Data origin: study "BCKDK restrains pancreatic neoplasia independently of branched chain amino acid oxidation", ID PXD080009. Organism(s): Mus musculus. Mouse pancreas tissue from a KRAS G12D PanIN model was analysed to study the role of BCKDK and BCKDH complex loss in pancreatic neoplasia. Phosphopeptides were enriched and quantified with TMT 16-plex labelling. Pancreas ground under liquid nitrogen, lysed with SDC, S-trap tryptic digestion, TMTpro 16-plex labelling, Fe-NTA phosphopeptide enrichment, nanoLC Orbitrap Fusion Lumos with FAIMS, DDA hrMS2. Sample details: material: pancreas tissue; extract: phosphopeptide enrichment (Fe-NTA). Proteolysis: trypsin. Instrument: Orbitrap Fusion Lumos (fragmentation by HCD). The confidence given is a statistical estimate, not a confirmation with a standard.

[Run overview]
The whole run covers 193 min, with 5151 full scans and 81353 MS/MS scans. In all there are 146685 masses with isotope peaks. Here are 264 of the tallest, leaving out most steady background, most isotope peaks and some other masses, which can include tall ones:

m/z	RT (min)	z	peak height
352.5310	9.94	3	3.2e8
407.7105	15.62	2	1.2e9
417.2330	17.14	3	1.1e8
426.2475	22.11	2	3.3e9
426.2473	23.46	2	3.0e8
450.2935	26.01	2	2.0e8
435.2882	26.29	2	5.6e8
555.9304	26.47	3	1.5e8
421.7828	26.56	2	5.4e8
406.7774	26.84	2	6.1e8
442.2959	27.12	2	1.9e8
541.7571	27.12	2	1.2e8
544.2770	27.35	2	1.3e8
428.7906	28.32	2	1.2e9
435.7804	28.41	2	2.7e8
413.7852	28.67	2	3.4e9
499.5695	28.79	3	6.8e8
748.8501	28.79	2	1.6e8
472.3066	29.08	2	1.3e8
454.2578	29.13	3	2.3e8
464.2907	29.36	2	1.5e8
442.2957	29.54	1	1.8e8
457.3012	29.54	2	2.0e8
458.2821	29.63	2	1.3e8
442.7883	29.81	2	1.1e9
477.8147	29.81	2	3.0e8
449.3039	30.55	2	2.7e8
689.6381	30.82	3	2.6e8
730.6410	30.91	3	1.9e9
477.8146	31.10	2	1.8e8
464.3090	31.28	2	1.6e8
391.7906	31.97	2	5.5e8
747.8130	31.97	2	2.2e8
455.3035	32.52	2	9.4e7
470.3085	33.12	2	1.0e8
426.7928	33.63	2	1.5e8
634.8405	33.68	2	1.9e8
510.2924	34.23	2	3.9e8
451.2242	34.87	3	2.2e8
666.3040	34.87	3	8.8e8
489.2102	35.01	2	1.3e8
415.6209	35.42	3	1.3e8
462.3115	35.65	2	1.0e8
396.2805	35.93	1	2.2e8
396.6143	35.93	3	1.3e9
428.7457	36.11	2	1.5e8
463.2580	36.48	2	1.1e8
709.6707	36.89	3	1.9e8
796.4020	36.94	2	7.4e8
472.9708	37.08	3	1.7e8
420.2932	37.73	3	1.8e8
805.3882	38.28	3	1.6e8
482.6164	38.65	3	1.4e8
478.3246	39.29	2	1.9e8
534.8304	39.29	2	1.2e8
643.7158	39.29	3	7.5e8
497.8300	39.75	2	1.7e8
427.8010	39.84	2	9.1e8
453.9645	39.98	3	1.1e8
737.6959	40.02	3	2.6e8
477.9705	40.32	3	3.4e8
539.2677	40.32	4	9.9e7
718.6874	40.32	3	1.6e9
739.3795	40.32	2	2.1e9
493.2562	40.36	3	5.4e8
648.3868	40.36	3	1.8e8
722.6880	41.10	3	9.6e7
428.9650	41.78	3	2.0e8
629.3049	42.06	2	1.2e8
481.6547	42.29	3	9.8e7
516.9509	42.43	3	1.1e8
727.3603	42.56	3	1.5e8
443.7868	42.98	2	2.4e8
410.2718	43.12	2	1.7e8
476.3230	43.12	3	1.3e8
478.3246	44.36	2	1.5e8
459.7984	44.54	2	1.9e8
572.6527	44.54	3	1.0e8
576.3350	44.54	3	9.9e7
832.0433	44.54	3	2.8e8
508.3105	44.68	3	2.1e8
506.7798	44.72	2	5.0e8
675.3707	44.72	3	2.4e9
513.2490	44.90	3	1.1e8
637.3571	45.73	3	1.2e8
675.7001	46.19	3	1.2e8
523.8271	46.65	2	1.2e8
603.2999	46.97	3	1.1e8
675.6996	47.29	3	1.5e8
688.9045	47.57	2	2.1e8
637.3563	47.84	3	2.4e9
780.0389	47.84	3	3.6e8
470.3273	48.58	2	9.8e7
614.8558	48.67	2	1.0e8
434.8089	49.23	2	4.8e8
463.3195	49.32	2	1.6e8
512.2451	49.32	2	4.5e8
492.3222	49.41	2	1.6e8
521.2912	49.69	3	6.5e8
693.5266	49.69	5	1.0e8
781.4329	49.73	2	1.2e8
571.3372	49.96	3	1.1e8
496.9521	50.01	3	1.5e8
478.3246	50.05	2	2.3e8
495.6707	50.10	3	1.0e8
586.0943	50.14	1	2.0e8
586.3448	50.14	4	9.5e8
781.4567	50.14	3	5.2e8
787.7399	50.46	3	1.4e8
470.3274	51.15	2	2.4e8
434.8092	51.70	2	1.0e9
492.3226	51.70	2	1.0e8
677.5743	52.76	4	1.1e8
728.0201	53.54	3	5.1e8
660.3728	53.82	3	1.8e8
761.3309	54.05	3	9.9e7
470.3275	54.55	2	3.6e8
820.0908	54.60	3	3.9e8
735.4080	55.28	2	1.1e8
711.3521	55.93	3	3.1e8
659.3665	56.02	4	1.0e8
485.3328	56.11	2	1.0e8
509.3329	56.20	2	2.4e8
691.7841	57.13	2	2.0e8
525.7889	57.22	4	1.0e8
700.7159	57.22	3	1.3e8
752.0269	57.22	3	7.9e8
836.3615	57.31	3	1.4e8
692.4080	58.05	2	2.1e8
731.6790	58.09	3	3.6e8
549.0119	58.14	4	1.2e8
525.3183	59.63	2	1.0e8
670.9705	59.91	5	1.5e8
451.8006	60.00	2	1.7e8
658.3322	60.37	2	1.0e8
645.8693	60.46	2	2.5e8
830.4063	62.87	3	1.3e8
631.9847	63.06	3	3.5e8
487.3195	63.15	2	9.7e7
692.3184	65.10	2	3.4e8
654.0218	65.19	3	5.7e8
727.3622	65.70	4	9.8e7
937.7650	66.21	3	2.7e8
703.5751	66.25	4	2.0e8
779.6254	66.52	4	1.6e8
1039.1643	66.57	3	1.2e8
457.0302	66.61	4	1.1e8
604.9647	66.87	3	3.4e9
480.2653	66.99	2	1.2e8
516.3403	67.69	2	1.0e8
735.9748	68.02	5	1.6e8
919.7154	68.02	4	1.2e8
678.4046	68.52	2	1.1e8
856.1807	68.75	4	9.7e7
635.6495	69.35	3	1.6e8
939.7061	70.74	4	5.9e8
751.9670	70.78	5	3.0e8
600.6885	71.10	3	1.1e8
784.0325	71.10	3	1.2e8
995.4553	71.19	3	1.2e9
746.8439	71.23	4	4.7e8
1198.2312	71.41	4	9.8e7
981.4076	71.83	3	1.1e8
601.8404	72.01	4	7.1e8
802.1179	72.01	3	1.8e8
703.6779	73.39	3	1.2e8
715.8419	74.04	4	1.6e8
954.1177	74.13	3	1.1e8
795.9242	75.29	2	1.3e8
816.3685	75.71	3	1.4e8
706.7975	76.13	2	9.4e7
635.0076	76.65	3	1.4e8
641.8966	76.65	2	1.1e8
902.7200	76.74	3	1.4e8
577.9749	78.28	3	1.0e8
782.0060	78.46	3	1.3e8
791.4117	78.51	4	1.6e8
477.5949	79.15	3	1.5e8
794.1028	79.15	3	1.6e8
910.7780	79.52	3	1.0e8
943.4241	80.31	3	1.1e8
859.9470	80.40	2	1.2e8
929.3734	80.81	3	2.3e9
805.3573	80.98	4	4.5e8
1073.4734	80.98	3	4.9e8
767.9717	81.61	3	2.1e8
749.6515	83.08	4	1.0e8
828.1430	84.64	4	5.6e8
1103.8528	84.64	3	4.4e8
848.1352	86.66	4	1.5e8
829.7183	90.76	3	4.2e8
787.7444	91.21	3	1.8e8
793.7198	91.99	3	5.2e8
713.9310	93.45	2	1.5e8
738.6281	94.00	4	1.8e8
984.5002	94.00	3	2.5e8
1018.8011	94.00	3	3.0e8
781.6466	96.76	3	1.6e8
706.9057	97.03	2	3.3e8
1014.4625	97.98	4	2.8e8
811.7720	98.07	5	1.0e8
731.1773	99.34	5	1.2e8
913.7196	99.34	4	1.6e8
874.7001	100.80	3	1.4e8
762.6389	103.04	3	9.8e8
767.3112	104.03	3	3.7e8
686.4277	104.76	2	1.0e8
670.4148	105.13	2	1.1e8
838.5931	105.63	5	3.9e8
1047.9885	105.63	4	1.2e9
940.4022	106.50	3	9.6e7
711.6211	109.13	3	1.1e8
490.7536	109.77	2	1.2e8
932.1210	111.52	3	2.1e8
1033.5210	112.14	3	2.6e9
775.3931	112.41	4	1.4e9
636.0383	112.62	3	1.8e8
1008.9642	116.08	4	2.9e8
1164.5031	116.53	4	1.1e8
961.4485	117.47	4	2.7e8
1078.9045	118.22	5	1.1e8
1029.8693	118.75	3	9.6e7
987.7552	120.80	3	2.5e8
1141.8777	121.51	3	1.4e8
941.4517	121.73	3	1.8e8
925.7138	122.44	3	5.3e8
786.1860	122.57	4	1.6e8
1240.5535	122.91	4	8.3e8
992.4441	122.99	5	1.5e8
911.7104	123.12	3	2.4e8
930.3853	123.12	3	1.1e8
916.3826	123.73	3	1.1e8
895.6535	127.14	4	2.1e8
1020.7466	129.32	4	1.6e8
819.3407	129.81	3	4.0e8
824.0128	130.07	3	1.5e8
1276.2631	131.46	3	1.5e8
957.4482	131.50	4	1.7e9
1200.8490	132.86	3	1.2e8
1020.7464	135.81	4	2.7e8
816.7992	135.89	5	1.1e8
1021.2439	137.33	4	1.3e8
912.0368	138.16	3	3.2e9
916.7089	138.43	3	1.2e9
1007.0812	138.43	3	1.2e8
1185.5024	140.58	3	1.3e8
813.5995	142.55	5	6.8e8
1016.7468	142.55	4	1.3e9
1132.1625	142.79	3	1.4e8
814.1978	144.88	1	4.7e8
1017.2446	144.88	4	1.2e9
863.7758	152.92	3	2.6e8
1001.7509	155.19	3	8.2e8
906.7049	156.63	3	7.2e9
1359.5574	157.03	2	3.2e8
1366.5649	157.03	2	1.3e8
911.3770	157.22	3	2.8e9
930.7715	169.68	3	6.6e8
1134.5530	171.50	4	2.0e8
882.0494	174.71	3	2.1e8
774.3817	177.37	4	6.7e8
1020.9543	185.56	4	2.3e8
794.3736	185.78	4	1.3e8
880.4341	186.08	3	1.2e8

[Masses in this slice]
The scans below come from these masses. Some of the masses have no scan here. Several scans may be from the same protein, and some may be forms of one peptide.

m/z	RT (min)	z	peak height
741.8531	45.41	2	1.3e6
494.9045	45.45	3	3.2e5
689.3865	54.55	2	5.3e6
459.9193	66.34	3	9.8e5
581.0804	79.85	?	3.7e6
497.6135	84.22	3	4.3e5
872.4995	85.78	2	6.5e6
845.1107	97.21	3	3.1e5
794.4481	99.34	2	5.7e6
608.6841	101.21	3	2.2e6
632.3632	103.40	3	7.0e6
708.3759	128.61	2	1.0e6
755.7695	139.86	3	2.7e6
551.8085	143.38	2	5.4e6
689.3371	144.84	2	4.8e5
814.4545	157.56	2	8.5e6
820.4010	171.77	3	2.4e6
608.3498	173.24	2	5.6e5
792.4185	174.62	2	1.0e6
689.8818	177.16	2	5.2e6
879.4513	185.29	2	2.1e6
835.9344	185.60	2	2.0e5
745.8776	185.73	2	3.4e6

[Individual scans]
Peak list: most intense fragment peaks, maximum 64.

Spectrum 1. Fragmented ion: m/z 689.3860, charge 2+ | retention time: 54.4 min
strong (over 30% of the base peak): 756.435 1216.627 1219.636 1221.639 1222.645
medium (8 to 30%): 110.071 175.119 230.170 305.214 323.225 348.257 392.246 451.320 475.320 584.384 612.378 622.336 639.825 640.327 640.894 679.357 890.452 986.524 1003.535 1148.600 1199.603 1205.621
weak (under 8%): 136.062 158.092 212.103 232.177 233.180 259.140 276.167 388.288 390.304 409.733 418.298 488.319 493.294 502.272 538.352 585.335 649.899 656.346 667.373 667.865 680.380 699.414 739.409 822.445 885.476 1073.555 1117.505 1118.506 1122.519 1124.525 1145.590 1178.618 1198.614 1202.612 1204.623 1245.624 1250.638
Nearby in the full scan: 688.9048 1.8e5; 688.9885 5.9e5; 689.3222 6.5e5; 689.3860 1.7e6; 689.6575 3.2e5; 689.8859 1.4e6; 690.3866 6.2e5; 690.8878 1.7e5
Best hit: (+304.21)-STEGPNLVTR - confident
From: Albumin (Alb, P07724)
Peak assignments: y7 at 756.435, y1 at 175.119, b6 at 890.452, b3 at 622.336, cleaved tag at 305.214, b4 at 679.357, b1 at 392.246, y9 at 986.524, b7 at 1003.535, y6 at 699.414, y2-NH3 at 259.140, y8 at 885.476, y5-NH3 at 585.335, y2 at 276.167, precursor-H2O++ at 680.380, y7-NH3 at 739.409, y4 at 488.319, b2 at 493.294, y1-NH3 at 158.092

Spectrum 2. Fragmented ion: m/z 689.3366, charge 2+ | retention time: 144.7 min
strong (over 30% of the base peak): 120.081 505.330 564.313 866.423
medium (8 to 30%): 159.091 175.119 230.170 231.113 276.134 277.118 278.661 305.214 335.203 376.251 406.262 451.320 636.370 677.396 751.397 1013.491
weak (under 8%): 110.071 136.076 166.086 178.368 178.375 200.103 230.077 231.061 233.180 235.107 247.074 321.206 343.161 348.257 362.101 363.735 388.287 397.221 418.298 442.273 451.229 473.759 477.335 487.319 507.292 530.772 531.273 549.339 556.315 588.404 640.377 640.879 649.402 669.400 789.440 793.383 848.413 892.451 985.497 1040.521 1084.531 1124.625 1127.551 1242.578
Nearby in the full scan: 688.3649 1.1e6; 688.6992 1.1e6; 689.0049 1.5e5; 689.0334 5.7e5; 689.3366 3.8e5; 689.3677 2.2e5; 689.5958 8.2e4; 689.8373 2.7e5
Best hit: (+304.21)-TVMDDFAQF - confident
From: Albumin (Alb, P07724)
Peak assignments: b5 at 866.423, immonium F at 120.081, b2 at 505.330, y2-H2O at 276.134, y2-NH3 at 277.118, b1 at 406.262, b6 at 1013.491, b3 at 636.370, cleaved tag at 305.214, b4 at 751.397, internal AQ at 200.103, y1 at 166.086, internal MDD at 362.101, a6 at 985.497, internal DD at 231.061, b7 at 1084.531, b2-H2O at 487.319, a2 at 477.335, b5-H2O at 848.413, internal MD at 247.074

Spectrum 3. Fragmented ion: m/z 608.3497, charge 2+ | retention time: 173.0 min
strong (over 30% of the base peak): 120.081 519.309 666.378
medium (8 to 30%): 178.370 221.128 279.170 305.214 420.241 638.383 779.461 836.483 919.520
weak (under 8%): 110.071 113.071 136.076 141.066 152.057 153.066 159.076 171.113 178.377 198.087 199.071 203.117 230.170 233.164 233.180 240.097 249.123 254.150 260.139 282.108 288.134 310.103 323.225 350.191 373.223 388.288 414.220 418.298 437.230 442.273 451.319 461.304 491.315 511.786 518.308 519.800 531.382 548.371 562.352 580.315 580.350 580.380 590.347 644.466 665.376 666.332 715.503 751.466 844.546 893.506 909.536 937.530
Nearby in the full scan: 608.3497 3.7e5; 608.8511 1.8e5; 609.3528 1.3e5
Best hit: (+304.21)-DVFLGTFL - confident
From: Albumin (Alb, P07724)
Peak assignments: b3 at 666.378, immonium F at 120.081, b2 at 519.309, b1 at 420.241, b5 at 836.483, b4 at 779.461, b6-H2O at 919.520, y2 at 279.170, a3 at 638.383, cleaved tag at 305.214, internal TF-CO at 221.128, b6 at 937.530, a4 at 751.466, a2 at 491.315, a6 at 909.536, internal TF at 249.123, internal GT at 159.076, internal GT-H2O at 141.066, internal LG at 171.113

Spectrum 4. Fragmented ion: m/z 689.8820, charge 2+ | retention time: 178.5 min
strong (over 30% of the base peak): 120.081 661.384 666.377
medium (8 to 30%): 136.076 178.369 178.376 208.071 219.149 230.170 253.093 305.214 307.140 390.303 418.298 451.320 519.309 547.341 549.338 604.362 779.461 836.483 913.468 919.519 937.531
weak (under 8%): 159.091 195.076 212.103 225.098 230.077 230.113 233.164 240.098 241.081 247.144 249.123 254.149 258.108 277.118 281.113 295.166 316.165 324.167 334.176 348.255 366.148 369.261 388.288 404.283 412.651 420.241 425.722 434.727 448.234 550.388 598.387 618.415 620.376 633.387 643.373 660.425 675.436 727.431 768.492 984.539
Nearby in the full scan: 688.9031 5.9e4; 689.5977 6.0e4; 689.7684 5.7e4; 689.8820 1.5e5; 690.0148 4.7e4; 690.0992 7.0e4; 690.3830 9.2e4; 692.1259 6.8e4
Against scan 3, this peptide measures about 163.06 Da heavier. The peaks in common include scan 3's b1, b2, b3, b4, b5 and b6.
Best hit: (+304.21)-DVFLGTFLY - confident
From: Albumin (Alb, P07724)
Peak assignments: immonium F at 120.081, b3 at 666.377, b6-H2O at 919.519, b2 at 519.309, b5 at 836.483, cleaved tag at 305.214, immonium Y at 136.076, b6 at 937.531, b4 at 779.461, b1 at 420.241, y2 at 295.166

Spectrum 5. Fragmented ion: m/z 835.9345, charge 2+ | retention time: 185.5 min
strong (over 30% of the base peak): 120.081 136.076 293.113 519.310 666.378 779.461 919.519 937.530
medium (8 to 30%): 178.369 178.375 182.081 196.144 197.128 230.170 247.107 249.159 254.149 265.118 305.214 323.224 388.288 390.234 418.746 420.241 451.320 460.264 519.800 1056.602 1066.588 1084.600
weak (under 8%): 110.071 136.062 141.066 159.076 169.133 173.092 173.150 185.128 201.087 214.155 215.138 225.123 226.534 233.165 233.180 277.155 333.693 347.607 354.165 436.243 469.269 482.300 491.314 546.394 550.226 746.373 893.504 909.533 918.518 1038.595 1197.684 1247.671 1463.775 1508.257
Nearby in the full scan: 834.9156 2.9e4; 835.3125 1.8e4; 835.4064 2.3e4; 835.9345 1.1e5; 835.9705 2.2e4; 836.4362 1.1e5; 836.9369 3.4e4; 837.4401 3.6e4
Relative to scan 4, the neutral mass is about 292.11 Da heavier. The peaks in common include that scan's b1, b2, b3, b4 and b6.
Best hit: (+304.21)-DVFLGTFLYEY - confident
From: Albumin (Alb, P07724)
Peak assignments: immonium F at 120.081, b3 at 666.378, b6-H2O at 919.519, immonium Y at 136.076, y2-H2O at 293.113, b6 at 937.530, b2 at 519.310, b4 at 779.461, cleaved tag at 305.214, b1 at 420.241, b7 at 1084.600, y1 at 182.081, internal LY-CO at 249.159, b7-H2O at 1066.588, a7 at 1056.602, b8 at 1197.684, internal LY at 277.155, a6 at 909.533, internal GT at 159.076, a2 at 491.314, internal GT-H2O at 141.066

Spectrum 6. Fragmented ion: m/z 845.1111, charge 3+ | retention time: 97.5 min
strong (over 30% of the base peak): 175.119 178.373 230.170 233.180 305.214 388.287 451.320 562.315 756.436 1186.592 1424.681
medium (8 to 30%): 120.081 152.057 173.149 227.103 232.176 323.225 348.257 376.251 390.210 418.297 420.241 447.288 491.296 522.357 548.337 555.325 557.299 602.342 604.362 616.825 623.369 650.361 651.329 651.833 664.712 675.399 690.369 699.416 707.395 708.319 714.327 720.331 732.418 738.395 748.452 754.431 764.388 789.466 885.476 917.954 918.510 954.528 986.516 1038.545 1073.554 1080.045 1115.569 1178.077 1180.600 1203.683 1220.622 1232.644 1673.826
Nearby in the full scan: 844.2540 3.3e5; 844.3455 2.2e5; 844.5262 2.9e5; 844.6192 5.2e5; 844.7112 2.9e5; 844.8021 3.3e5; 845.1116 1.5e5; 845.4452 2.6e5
Compared with scan 1, this peptide measures about 1155.55 Da heavier. The peaks in common include scan 1's y1, y6, y7, y8 and y9.
Best hit: (+304.21)-AADK(+304.21)DTCFSTEGPNLVTR - confident
From: Albumin (Alb, P07724)
Peak assignments: cleaved tag at 305.214, y7 at 756.436, y13 at 1424.681, y1 at 175.119, b3 at 562.315, y9 at 986.516, b5++ at 555.325, y8 at 885.476, b1 at 376.251, b15++ at 1080.045, b12++ at 917.954, immonium F at 120.081, y10 at 1073.554, y11 at 1220.622, a1 at 348.257, y6 at 699.416, b2 at 447.288

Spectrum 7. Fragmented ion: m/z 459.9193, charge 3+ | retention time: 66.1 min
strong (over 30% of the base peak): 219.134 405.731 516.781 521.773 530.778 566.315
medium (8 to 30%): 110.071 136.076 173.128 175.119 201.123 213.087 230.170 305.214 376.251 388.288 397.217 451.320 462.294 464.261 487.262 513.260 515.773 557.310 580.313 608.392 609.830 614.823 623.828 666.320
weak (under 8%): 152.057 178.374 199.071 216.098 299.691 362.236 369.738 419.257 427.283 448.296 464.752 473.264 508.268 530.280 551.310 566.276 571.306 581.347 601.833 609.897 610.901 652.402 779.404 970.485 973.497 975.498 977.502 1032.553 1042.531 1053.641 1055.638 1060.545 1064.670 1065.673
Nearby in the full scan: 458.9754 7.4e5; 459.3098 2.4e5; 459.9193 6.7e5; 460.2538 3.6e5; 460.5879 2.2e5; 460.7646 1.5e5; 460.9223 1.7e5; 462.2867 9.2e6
Best hit: (+304.21)-RHPDYSVSL - confident
From: Albumin (Alb, P07724)
Peak assignments: b6++ at 530.778, b4++ at 405.731, b6-H2O++ at 521.773, y2 at 219.134, b5++ at 487.262, cleaved tag at 305.214, immonium H at 110.071, b7++ at 580.313, b4-NH3++ at 397.217, b8-H2O++ at 614.823, y2-H2O at 201.123, b8++ at 623.828, immonium Y at 136.076, internal PD at 213.087, b6-H2O at 1042.531, b6 at 1060.545, b2++ at 299.691, b2-NH3 at 581.347, b7-H2O++ at 571.306, a6 at 1032.553

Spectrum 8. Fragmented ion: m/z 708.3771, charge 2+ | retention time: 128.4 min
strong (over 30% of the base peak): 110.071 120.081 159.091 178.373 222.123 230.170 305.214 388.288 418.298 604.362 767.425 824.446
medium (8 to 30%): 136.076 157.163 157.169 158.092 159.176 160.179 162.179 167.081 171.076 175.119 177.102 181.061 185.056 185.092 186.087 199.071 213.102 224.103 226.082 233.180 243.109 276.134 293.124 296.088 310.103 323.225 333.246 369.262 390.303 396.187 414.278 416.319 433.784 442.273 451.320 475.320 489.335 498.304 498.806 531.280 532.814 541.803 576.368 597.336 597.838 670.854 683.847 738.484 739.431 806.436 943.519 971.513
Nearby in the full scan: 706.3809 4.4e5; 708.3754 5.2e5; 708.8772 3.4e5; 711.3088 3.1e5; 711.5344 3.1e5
Best hit: (+304.21)-LGEYGFQNAI - tentative; or (+304.21)-LGEYGFQNAL - tentative
From: Albumin (Alb, P07724)
Peak assignments for the leading candidate: immonium F at 120.081, b5 at 824.446, cleaved tag at 305.214, b3 at 604.362, b4 at 767.425, b1 at 418.298, immonium Y at 136.076, a6 at 943.519, b6 at 971.513, b2 at 475.320, a4 at 739.431, a1 at 390.303, b5-H2O at 806.436, a3 at 576.368

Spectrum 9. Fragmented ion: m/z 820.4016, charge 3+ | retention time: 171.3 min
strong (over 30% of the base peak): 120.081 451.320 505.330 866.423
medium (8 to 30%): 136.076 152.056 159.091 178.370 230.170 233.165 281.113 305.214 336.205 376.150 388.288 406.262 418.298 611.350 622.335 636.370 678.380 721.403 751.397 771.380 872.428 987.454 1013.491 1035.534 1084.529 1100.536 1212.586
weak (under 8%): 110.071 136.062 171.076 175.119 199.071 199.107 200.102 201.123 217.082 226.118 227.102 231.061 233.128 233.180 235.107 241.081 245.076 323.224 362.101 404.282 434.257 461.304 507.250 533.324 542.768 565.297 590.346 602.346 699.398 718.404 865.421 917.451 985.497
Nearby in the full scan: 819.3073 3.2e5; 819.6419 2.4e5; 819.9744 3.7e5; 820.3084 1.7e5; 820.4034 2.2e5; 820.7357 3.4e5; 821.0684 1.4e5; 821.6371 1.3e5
Against scan 2, the neutral mass is about 1081.52 Da heavier. Shared peaks include scan 2's b1, b2, b3, b4, b5, b6 and b7.
Best hit: (+304.21)-TVMDDFAQFLDTC(+57.02)C(+57.02)K(+304.21) - confident
From: Albumin (Alb, P07724)
Peak assignments: immonium F at 120.081, b5 at 866.423, y1 at 451.320, b2 at 505.330, y2 at 611.350, cleaved tag at 305.214, b6 at 1013.491, b3 at 636.370, b7 at 1084.529, y3 at 771.380, b4 at 751.397, y5 at 987.454, b1 at 406.262, y4 at 872.428, b8 at 1212.586, y6 at 1100.536, internal MDD at 362.101, internal AQ at 200.102, a6 at 985.497, internal DT at 217.082, internal DD at 231.061, internal DT-H2O at 199.071

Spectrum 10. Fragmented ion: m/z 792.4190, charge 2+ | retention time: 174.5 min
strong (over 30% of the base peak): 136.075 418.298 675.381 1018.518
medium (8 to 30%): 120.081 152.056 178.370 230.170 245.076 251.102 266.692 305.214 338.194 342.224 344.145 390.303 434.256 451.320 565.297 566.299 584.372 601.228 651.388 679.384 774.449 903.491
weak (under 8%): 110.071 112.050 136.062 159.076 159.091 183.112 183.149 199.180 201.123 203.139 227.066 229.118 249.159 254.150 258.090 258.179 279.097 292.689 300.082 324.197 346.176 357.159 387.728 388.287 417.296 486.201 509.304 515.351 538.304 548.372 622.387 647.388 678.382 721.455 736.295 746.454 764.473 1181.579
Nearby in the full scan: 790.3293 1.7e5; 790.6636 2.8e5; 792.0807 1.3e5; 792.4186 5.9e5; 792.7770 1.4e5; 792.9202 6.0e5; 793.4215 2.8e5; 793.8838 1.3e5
Best hit: (+304.21)-LPC(+57.02)VEDYLSAI - confident
From: Albumin (Alb, P07724)
Peak assignments: b1 at 418.298, b6 at 1018.518, immonium Y at 136.075, b3 at 675.381, internal PC(+57.02)VED at 601.228, b4 at 774.449, cleaved tag at 305.214, a1 at 390.303, b5 at 903.491, internal VED at 344.145, internal DY-CO at 251.102, internal ED at 245.076, internal SA at 159.076, internal PC(+57.02)VE at 486.201, b7 at 1181.579, internal PC(+57.02) at 258.090, internal VE at 229.118, y2 at 203.139, internal PC(+57.02)V at 357.159, internal LS at 201.123, internal LS-H2O at 183.112, a4 at 746.454, internal DY at 279.097, internal ED-H2O at 227.066, b2 at 515.351, a3 at 647.388

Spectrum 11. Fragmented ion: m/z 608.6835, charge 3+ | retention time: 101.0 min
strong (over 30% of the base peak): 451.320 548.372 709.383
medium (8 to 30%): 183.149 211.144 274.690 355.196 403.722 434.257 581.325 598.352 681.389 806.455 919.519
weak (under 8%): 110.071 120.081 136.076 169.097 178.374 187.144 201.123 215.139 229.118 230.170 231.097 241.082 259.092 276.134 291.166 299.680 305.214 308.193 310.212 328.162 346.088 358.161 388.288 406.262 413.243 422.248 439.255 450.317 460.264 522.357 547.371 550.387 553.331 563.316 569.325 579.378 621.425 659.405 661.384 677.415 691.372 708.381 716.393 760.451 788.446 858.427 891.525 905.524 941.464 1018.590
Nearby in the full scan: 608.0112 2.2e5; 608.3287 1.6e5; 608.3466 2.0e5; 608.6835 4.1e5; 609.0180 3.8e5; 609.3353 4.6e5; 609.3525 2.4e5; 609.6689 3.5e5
Best hit: (+304.21)-EFQPLVEEPK(+304.21) - confident
From: Albumin (Alb, P07724)
Peak assignments: b3 at 709.383, y2 at 548.372, y1 at 451.320, b2 at 581.325, y2++ at 274.690, b1 at 434.257, b5 at 919.519, internal PL-CO at 183.149, internal PL at 211.144, y4 at 806.455, a3 at 681.389, immonium F at 120.081, y3-H2O at 659.405, cleaved tag at 305.214, y5 at 905.524, internal VE at 229.118, internal PLV at 310.212, a5 at 891.525, y3 at 677.415, internal VE-CO at 201.123, y4-H2O at 788.446, internal PLVE at 439.255, internal FQ at 276.134, internal EE at 259.092, a1 at 406.262, b6 at 1018.590, internal EE-H2O at 241.082, a2 at 553.331, internal VEE at 358.161, b2-H2O at 563.316, internal EE-CO at 231.097, b3-H2O at 691.372

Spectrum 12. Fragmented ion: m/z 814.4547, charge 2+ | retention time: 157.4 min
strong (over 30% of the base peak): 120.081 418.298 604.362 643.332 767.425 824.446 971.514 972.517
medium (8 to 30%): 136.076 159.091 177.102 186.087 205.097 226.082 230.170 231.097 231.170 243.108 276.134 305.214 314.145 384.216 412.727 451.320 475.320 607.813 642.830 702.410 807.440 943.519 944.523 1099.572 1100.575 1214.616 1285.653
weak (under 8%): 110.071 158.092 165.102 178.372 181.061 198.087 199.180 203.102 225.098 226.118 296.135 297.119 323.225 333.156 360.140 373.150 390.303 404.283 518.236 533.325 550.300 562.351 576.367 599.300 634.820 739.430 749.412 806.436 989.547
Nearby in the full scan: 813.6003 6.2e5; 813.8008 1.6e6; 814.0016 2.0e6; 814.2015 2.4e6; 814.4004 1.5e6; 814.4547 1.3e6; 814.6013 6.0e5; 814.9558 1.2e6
Best hit: (+304.21)-LGEYGFQNAILV - tentative; or (+304.21)-LGEYGFQNALIV - tentative
From: Albumin (Alb, P07724)
Peak assignments for the leading candidate: b5 at 824.446, immonium F at 120.081, b3 at 604.362, b6 at 971.514, b4 at 767.425, b1 at 418.298, immonium Y at 136.076, internal QN at 243.108, cleaved tag at 305.214, b2 at 475.320, internal FQ at 276.134, internal GF-CO at 177.102, a6 at 943.519, y2 at 231.170, internal GF at 205.097, internal QNA at 314.145, internal NA at 186.087, b7 at 1099.572, a3 at 576.367, b5-H2O at 806.436, a4 at 739.430, internal NA-CO at 158.092, a1 at 390.303, b4-H2O at 749.412, internal GFQ at 333.156

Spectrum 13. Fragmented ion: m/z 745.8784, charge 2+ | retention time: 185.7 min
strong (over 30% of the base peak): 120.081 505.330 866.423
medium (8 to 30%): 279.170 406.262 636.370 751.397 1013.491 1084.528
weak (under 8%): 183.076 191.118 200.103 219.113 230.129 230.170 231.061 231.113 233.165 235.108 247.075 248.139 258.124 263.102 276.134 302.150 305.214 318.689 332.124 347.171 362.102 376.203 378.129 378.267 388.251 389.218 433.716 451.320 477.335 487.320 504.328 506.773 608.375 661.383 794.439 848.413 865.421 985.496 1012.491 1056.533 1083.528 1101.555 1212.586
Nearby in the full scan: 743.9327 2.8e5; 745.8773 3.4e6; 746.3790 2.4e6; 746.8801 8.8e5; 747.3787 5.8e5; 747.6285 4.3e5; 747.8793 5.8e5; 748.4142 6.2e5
Against scan 2, the neutral mass is about 113.08 Da heavier. The peaks in common include that scan's b1, b2, b3, b4, b5, b6 and b7. Moved by the same mass: scan 2's y1 to 279.170 (y2 here).
Best hit: (+304.21)-TVMDDFAQFL - confident
From: Albumin (Alb, P07724)
Peak assignments: b5 at 866.423, immonium F at 120.081, b2 at 505.330, b6 at 1013.491, b3 at 636.370, b7 at 1084.528, y2 at 279.170, b4 at 751.397, b1 at 406.262, internal MDD at 362.102, a6 at 985.496, internal AQ at 200.103, y3-H2O at 389.218, internal DD at 231.061, internal QF-CO at 248.139, b8 at 1212.586, b2-H2O at 487.320, internal MD at 247.075, internal DF-CO at 235.108, cleaved tag at 305.214, a7 at 1056.533, internal FA at 219.113, a2 at 477.335, b5-H2O at 848.413, internal QF at 276.134, internal FA-CO at 191.118, internal DF at 263.102, internal FAQ at 347.171, a1 at 378.267, internal DDF at 378.129, a3 at 608.375

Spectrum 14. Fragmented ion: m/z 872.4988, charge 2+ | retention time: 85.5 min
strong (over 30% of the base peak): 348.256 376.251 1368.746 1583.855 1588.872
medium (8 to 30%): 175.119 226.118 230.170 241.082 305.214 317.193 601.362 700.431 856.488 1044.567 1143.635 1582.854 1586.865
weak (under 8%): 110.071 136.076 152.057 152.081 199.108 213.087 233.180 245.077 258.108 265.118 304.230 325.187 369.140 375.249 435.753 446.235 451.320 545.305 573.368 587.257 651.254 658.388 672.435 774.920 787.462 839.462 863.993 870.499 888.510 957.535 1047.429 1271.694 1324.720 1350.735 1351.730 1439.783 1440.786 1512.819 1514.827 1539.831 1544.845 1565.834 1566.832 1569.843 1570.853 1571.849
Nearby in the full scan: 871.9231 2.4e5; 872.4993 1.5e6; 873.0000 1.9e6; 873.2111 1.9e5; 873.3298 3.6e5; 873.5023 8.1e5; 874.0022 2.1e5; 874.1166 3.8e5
Best hit: (+304.21)-APQVSTPTLVEAAR - confident
From: Albumin (Alb, P07724)
Peak assignments: b1 at 376.251, y13 at 1368.746, a1 at 348.256, cleaved tag at 305.214, y10 at 1044.567, y8 at 856.488, y3 at 317.193, y1 at 175.119, y11 at 1143.635, internal PQ at 226.118, b3 at 601.362, b4 at 700.431, internal PQV at 325.187, b6 at 888.510, y9 at 957.535, b6-H2O at 870.499, b5 at 787.462, y13-NH3 at 1351.730, y12 at 1271.694, y13-H2O at 1350.735, a4 at 672.435, y5 at 545.305, y4 at 446.235, y8-NH3 at 839.462, a3 at 573.368, precursor-NH3++ at 863.993, y6 at 658.388, internal TP at 199.108

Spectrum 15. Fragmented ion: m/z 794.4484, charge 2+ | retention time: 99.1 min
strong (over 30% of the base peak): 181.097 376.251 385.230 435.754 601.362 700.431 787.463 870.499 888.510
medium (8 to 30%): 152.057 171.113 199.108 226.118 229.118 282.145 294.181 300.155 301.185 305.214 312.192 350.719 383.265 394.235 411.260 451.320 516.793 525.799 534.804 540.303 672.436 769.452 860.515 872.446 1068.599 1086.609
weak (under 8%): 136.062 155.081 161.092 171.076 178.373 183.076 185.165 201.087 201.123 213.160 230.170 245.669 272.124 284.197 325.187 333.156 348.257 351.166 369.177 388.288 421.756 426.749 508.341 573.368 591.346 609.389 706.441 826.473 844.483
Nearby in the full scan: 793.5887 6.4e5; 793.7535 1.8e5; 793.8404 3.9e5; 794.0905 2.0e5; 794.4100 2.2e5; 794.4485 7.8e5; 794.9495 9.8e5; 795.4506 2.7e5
Compared with scan 14, the neutral mass is about 156.10 Da lighter. Recurring here: that scan's b1, b3, b4, b5 and b6. Shifted by that mass: scan 14's y3 to 161.092 (y2 here).
Best hit: (+304.21)-APQVSTPTLVEAA - confident
From: Albumin (Alb, P07724)
Peak assignments: b1 at 376.251, b6 at 888.510, b3 at 601.362, b4 at 700.431, b6-H2O at 870.499, internal TP-H2O at 181.097, b5 at 787.463, internal PTL-H2O at 294.181, internal PTL at 312.192, internal TP at 199.108, b5-H2O at 769.452, cleaved tag at 305.214, internal VE at 229.118, internal TP-CO at 171.113, internal PTLV at 411.260, a4 at 672.436, internal PQ at 226.118, b8-H2O at 1068.599, internal TPT-H2O at 282.145, a6 at 860.515, internal PTLVE at 540.303, internal TPT at 300.155, b8 at 1086.609, a1 at 348.257, internal VE-CO at 201.123, internal LV at 213.160, internal LV-CO at 185.165, internal PQV at 325.187, internal EA-H2O at 183.076, y3-H2O at 272.124, internal EA at 201.087, y2 at 161.092, a3 at 573.368

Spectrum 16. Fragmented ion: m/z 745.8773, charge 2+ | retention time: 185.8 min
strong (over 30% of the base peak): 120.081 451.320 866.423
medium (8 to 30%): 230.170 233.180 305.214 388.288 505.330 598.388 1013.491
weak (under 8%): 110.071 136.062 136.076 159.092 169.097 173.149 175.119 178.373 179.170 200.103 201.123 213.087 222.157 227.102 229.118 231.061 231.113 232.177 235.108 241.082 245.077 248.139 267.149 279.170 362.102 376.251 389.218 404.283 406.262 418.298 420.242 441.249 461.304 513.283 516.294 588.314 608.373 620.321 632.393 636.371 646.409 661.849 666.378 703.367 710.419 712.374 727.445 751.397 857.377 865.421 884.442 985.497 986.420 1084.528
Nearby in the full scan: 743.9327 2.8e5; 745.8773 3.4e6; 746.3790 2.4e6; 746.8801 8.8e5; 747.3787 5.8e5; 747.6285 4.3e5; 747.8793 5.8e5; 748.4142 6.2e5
Same precursor as scan 13 and at about the same time. Shared peaks include scan 13's b1, b2, b3, b4, b5, b6, b7 and y2.
Best hit: (+304.21)-TVMDDFAQFL - confident
From: Albumin (Alb, P07724)
Peak assignments: b5 at 866.423, immonium F at 120.081, cleaved tag at 305.214, b2 at 505.330, b6 at 1013.491, b3 at 636.371, b7 at 1084.528, b4 at 751.397, y2 at 279.170, b1 at 406.262, a3 at 608.373, a6 at 985.497, internal MDD at 362.102, y8 at 986.420, y3-H2O at 389.218

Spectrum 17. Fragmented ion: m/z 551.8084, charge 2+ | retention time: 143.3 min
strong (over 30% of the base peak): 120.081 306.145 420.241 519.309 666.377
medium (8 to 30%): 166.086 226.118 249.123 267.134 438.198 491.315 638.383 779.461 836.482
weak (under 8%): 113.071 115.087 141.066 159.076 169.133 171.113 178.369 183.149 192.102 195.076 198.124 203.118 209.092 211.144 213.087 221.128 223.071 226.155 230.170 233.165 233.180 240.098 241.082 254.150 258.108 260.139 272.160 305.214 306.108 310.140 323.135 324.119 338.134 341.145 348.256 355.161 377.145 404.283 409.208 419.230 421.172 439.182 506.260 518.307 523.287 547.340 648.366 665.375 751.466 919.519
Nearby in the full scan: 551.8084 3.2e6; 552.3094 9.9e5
Compared with scan 3, this peptide measures about 113.08 Da lighter. Recurring here: that scan's b1, b2, b3, b4 and b5. Shifted by that mass: scan 3's y2 to 166.086 (y1 here).
Best hit: (+304.21)-DVFLGTF - confident
From: Albumin (Alb, P07724)
Peak assignments: b3 at 666.377, b2 at 519.309, b1 at 420.241, y3-H2O at 306.145, immonium F at 120.081, y1 at 166.086, a3 at 638.383, b4 at 779.461, b5 at 836.482, y2 at 267.134, y2-H2O at 249.123, a2 at 491.315, internal GT at 159.076, a4 at 751.466, cleaved tag at 305.214, y4-H2O at 419.230, internal LGT at 272.160, internal LG at 171.113, b3-H2O at 648.366, b6-H2O at 919.519, internal GT-H2O at 141.066, internal LGT-H2O at 254.150

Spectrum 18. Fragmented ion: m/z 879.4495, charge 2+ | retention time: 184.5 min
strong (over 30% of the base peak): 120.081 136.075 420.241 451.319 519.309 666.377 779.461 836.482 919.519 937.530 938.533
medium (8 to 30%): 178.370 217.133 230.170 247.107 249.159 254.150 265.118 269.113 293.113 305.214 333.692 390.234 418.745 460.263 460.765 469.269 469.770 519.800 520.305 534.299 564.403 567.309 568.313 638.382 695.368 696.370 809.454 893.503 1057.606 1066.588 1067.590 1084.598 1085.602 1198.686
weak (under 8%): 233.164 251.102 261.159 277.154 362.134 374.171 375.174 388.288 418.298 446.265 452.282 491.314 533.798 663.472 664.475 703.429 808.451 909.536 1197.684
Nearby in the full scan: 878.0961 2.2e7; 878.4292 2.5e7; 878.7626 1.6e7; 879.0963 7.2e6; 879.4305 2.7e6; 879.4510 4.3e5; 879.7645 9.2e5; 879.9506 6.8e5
Compared with scan 5, the neutral mass is about 87.03 Da heavier. Recurring here: scan 5's b1, b2, b3, b4, b6, b7 and b8. Moved by the same mass: that scan's y1 to 269.113 (y2 here).
Best hit: (+304.21)-DVFLGTFLYEYS - confident
From: Albumin (Alb, P07724)
Peak assignments: immonium F at 120.081, b3 at 666.377, immonium Y at 136.075, b6-H2O at 919.519, b4 at 779.461, b2 at 519.309, b5 at 836.482, b6 at 937.530, b1 at 420.241, internal YE-CO at 265.118, internal YE at 293.113, b7 at 1084.598, internal LY-CO at 249.159, cleaved tag at 305.214, y2 at 269.113, b7-H2O at 1066.588, a3 at 638.382, a6 at 909.536, b8 at 1197.684, internal FL at 261.159, internal LY at 277.154, a2 at 491.314, internal FL-CO at 233.164, y2-H2O at 251.102

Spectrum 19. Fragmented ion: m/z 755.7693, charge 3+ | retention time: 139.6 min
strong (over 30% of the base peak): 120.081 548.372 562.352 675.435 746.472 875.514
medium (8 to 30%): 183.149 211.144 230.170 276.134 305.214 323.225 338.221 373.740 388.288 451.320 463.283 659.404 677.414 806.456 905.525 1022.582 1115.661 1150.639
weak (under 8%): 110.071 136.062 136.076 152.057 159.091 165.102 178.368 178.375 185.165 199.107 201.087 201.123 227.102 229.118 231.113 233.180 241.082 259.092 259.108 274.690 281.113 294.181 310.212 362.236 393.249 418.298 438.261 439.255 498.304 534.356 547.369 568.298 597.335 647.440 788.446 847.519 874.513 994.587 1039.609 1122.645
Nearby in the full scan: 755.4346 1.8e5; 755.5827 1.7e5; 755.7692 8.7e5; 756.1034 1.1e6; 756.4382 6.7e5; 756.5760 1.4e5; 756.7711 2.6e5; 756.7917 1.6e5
Compared with scan 11, the neutral mass is about 441.26 Da heavier. The peaks in common include scan 11's y1, y2, y2++, y3, y4 and y5. Moved by the same mass: that scan's b1 to 875.514 (b6 here), b2 to 1022.582 (b7 here), b3 to 1150.639 (b8 here).
Best hit: (+304.21)-GTVLAEFQPLVEEPK(+304.21) - confident
From: Albumin (Alb, P07724)
Peak assignments: y2 at 548.372, b6 at 875.514, b4 at 675.435, immonium F at 120.081, b3 at 562.352, b5 at 746.472, internal PL at 211.144, y1 at 451.320, internal PL-CO at 183.149, y4 at 806.456, b7 at 1022.582, b8 at 1150.639, cleaved tag at 305.214, y3-H2O at 659.404, internal FQ at 276.134, b2 at 463.283, y3 at 677.414, y5 at 905.525, y7 at 1115.661, internal AE at 201.087, internal PLV at 310.212, internal PLVE at 439.255, a3 at 534.356, a6 at 847.519, y4-H2O at 788.446, internal VE at 229.118, y2++ at 274.690, internal TV at 201.123, a4 at 647.440, internal EE at 259.092, internal PLVEE at 568.298, internal EP at 227.102, internal EE-H2O at 241.082, a7 at 994.587, b1 at 362.236, internal EP-CO at 199.107, a8 at 1122.645

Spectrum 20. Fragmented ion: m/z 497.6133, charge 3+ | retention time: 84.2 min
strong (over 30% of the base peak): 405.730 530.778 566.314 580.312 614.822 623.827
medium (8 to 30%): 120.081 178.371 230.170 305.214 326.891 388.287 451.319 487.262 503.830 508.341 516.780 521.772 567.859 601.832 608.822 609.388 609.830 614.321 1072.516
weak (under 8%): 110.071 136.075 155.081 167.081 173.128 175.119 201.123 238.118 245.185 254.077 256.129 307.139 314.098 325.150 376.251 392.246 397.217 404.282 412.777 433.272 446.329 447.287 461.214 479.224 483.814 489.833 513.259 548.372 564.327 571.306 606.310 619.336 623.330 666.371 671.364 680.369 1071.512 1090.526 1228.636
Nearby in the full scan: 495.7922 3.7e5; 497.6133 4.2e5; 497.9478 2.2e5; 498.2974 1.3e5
Relative to scan 7, the neutral mass is about 113.08 Da heavier. The peaks in common include that scan's b4++, b5++, b6++, b7++ and b8++.
Best hit: (+304.21)-RHPDYSVSLL - confident
From: Albumin (Alb, P07724)
Peak assignments: b8-H2O++ at 614.822, b8++ at 623.827, b6++ at 530.778, b7++ at 580.312, b4++ at 405.730, b6-H2O++ at 521.772, cleaved tag at 305.214, b5++ at 487.262, immonium H at 110.071, b7-H2O++ at 571.306, internal SL-CO at 173.128, y2 at 245.185, immonium Y at 136.075, b9++ at 680.369, b4-NH3++ at 397.217, internal SL at 201.123, b8-H2O at 1228.636, b9-H2O++ at 671.364

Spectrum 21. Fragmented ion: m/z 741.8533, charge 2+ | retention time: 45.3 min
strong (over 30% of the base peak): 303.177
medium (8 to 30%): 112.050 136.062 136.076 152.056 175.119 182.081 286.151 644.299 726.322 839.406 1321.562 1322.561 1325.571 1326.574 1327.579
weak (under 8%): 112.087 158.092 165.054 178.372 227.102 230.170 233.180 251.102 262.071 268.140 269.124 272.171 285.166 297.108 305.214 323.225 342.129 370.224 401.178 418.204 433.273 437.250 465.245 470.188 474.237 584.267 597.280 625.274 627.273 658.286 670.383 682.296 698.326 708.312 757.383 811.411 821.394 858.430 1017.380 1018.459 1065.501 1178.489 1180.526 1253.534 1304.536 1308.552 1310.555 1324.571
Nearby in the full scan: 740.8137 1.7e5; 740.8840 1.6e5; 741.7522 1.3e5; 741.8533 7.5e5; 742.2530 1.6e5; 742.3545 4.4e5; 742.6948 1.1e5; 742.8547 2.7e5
Best hit: (+304.21)-C(+57.02)C(+57.02)TLPEDQR - confident
From: Albumin (Alb, P07724)
Peak assignments: y2 at 303.177, b3 at 726.322, b4 at 839.406, y1 at 175.119, y5 at 644.299, y2-NH3 at 286.151, b7 at 1180.526, b1 at 465.245, y5-NH3 at 627.273, y3 at 418.204, a4 at 811.411, y2-H2O at 285.166, cleaved tag at 305.214, b2 at 625.274, y8 at 1018.459, internal PED at 342.129, y6 at 757.383, a3 at 698.326, internal PE at 227.102, b3-H2O at 708.312, y3-NH3 at 401.178, y7 at 858.430, a2 at 597.280, immonium R-NH3 at 112.087, internal PEDQ at 470.188, b4-H2O at 821.394, a1 at 437.250, y1-NH3 at 158.092, b6 at 1065.501

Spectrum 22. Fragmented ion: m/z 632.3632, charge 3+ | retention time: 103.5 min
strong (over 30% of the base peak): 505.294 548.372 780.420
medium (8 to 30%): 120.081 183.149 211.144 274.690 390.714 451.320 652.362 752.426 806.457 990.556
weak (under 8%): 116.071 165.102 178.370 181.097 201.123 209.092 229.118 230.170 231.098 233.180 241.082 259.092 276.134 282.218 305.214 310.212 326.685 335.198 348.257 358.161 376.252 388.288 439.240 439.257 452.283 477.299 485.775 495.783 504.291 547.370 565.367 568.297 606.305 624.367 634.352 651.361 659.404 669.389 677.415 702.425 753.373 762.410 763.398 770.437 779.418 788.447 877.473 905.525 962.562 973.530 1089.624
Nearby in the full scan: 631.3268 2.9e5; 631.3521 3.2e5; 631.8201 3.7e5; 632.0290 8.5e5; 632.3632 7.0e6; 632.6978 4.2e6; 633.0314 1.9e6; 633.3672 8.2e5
Relative to scan 11, the neutral mass is about 71.04 Da heavier. Shared peaks include that scan's y1, y2, y2++, y3, y4 and y5. Shifted by that mass: that scan's b1 to 505.294 (b2 here), b2 to 652.362 (b3 here), b3 to 780.420 (b4 here), b5 to 990.556 (b6 here), b6 to 1089.624 (b7 here).
Best hit: (+304.21)-AEFQPLVEEPK(+304.21) - confident
From: Albumin (Alb, P07724)
Peak assignments: b4 at 780.420, y2 at 548.372, b2 at 505.294, b3 at 652.362, y1 at 451.320, internal PL-CO at 183.149, y2++ at 274.690, internal PL at 211.144, immonium F at 120.081, y4 at 806.457, b6 at 990.556, a4 at 752.426, y3-H2O at 659.404, b1 at 376.252, y5 at 905.525, internal PLV at 310.212, internal VE at 229.118, y3 at 677.415, internal FQ at 276.134, y4-H2O at 788.447, cleaved tag at 305.214, a3 at 624.367, b4-H2O at 762.410, internal VE-CO at 201.123, internal EE at 259.092, internal PLVE at 439.257, a6 at 962.562, internal EE-H2O at 241.082, b3-H2O at 634.352, b7 at 1089.624, b5 at 877.473, b6-NH3 at 973.530, internal PLVEE at 568.297, internal VEE at 358.161, a2 at 477.299, internal EE-CO at 231.098, b4-NH3 at 763.398, a1 at 348.257

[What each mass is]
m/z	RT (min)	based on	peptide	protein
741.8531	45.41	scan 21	(+304.21)-C(+57.02)C(+57.02)TLPEDQR	Alb
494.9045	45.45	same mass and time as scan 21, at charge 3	(+304.21)-C(+57.02)C(+57.02)TLPEDQR	Alb
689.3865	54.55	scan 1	(+304.21)-STEGPNLVTR	Alb
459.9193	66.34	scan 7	(+304.21)-RHPDYSVSL	Alb
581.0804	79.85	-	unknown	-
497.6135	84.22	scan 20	(+304.21)-RHPDYSVSLL	Alb
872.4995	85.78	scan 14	(+304.21)-APQVSTPTLVEAAR	Alb
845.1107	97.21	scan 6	(+304.21)-AADK(+304.21)DTCFSTEGPNLVTR	Alb
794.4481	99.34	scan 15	(+304.21)-APQVSTPTLVEAA	Alb
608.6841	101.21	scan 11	(+304.21)-EFQPLVEEPK(+304.21)	Alb
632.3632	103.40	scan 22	(+304.21)-AEFQPLVEEPK(+304.21)	Alb
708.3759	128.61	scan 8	(+304.21)-LGEYGFQNAI (I or L uncertain)	Alb
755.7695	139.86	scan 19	(+304.21)-GTVLAEFQPLVEEPK(+304.21)	Alb
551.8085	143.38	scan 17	(+304.21)-DVFLGTF	Alb
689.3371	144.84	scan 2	(+304.21)-TVMDDFAQF	Alb
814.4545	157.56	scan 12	(+304.21)-LGEYGFQNAILV (I or L uncertain)	Alb
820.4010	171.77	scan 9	(+304.21)-TVMDDFAQFLDTC(+57.02)C(+57.02)K(+304.21)	Alb
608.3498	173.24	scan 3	(+304.21)-DVFLGTFL	Alb
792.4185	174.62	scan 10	(+304.21)-LPC(+57.02)VEDYLSAI	Alb
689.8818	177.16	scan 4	(+304.21)-DVFLGTFLY	Alb
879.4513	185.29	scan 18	(+304.21)-DVFLGTFLYEYS	Alb
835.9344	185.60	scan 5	(+304.21)-DVFLGTFLYEY	Alb
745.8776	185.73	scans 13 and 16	(+304.21)-TVMDDFAQFL	Alb

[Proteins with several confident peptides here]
- Scans 1, 2, 3, 4, 5, 6, 7, 8, 9, 10, 11, 12, 13, 14, 15, 16, 17, 18, 19, 20, 21 and 22: 21 peptides of Albumin (Alb, P07724). These scans cover residues 348-359, 361-370, 395-409, 422-433, 439-452, 461-480 and 570-602 of its 608 residues.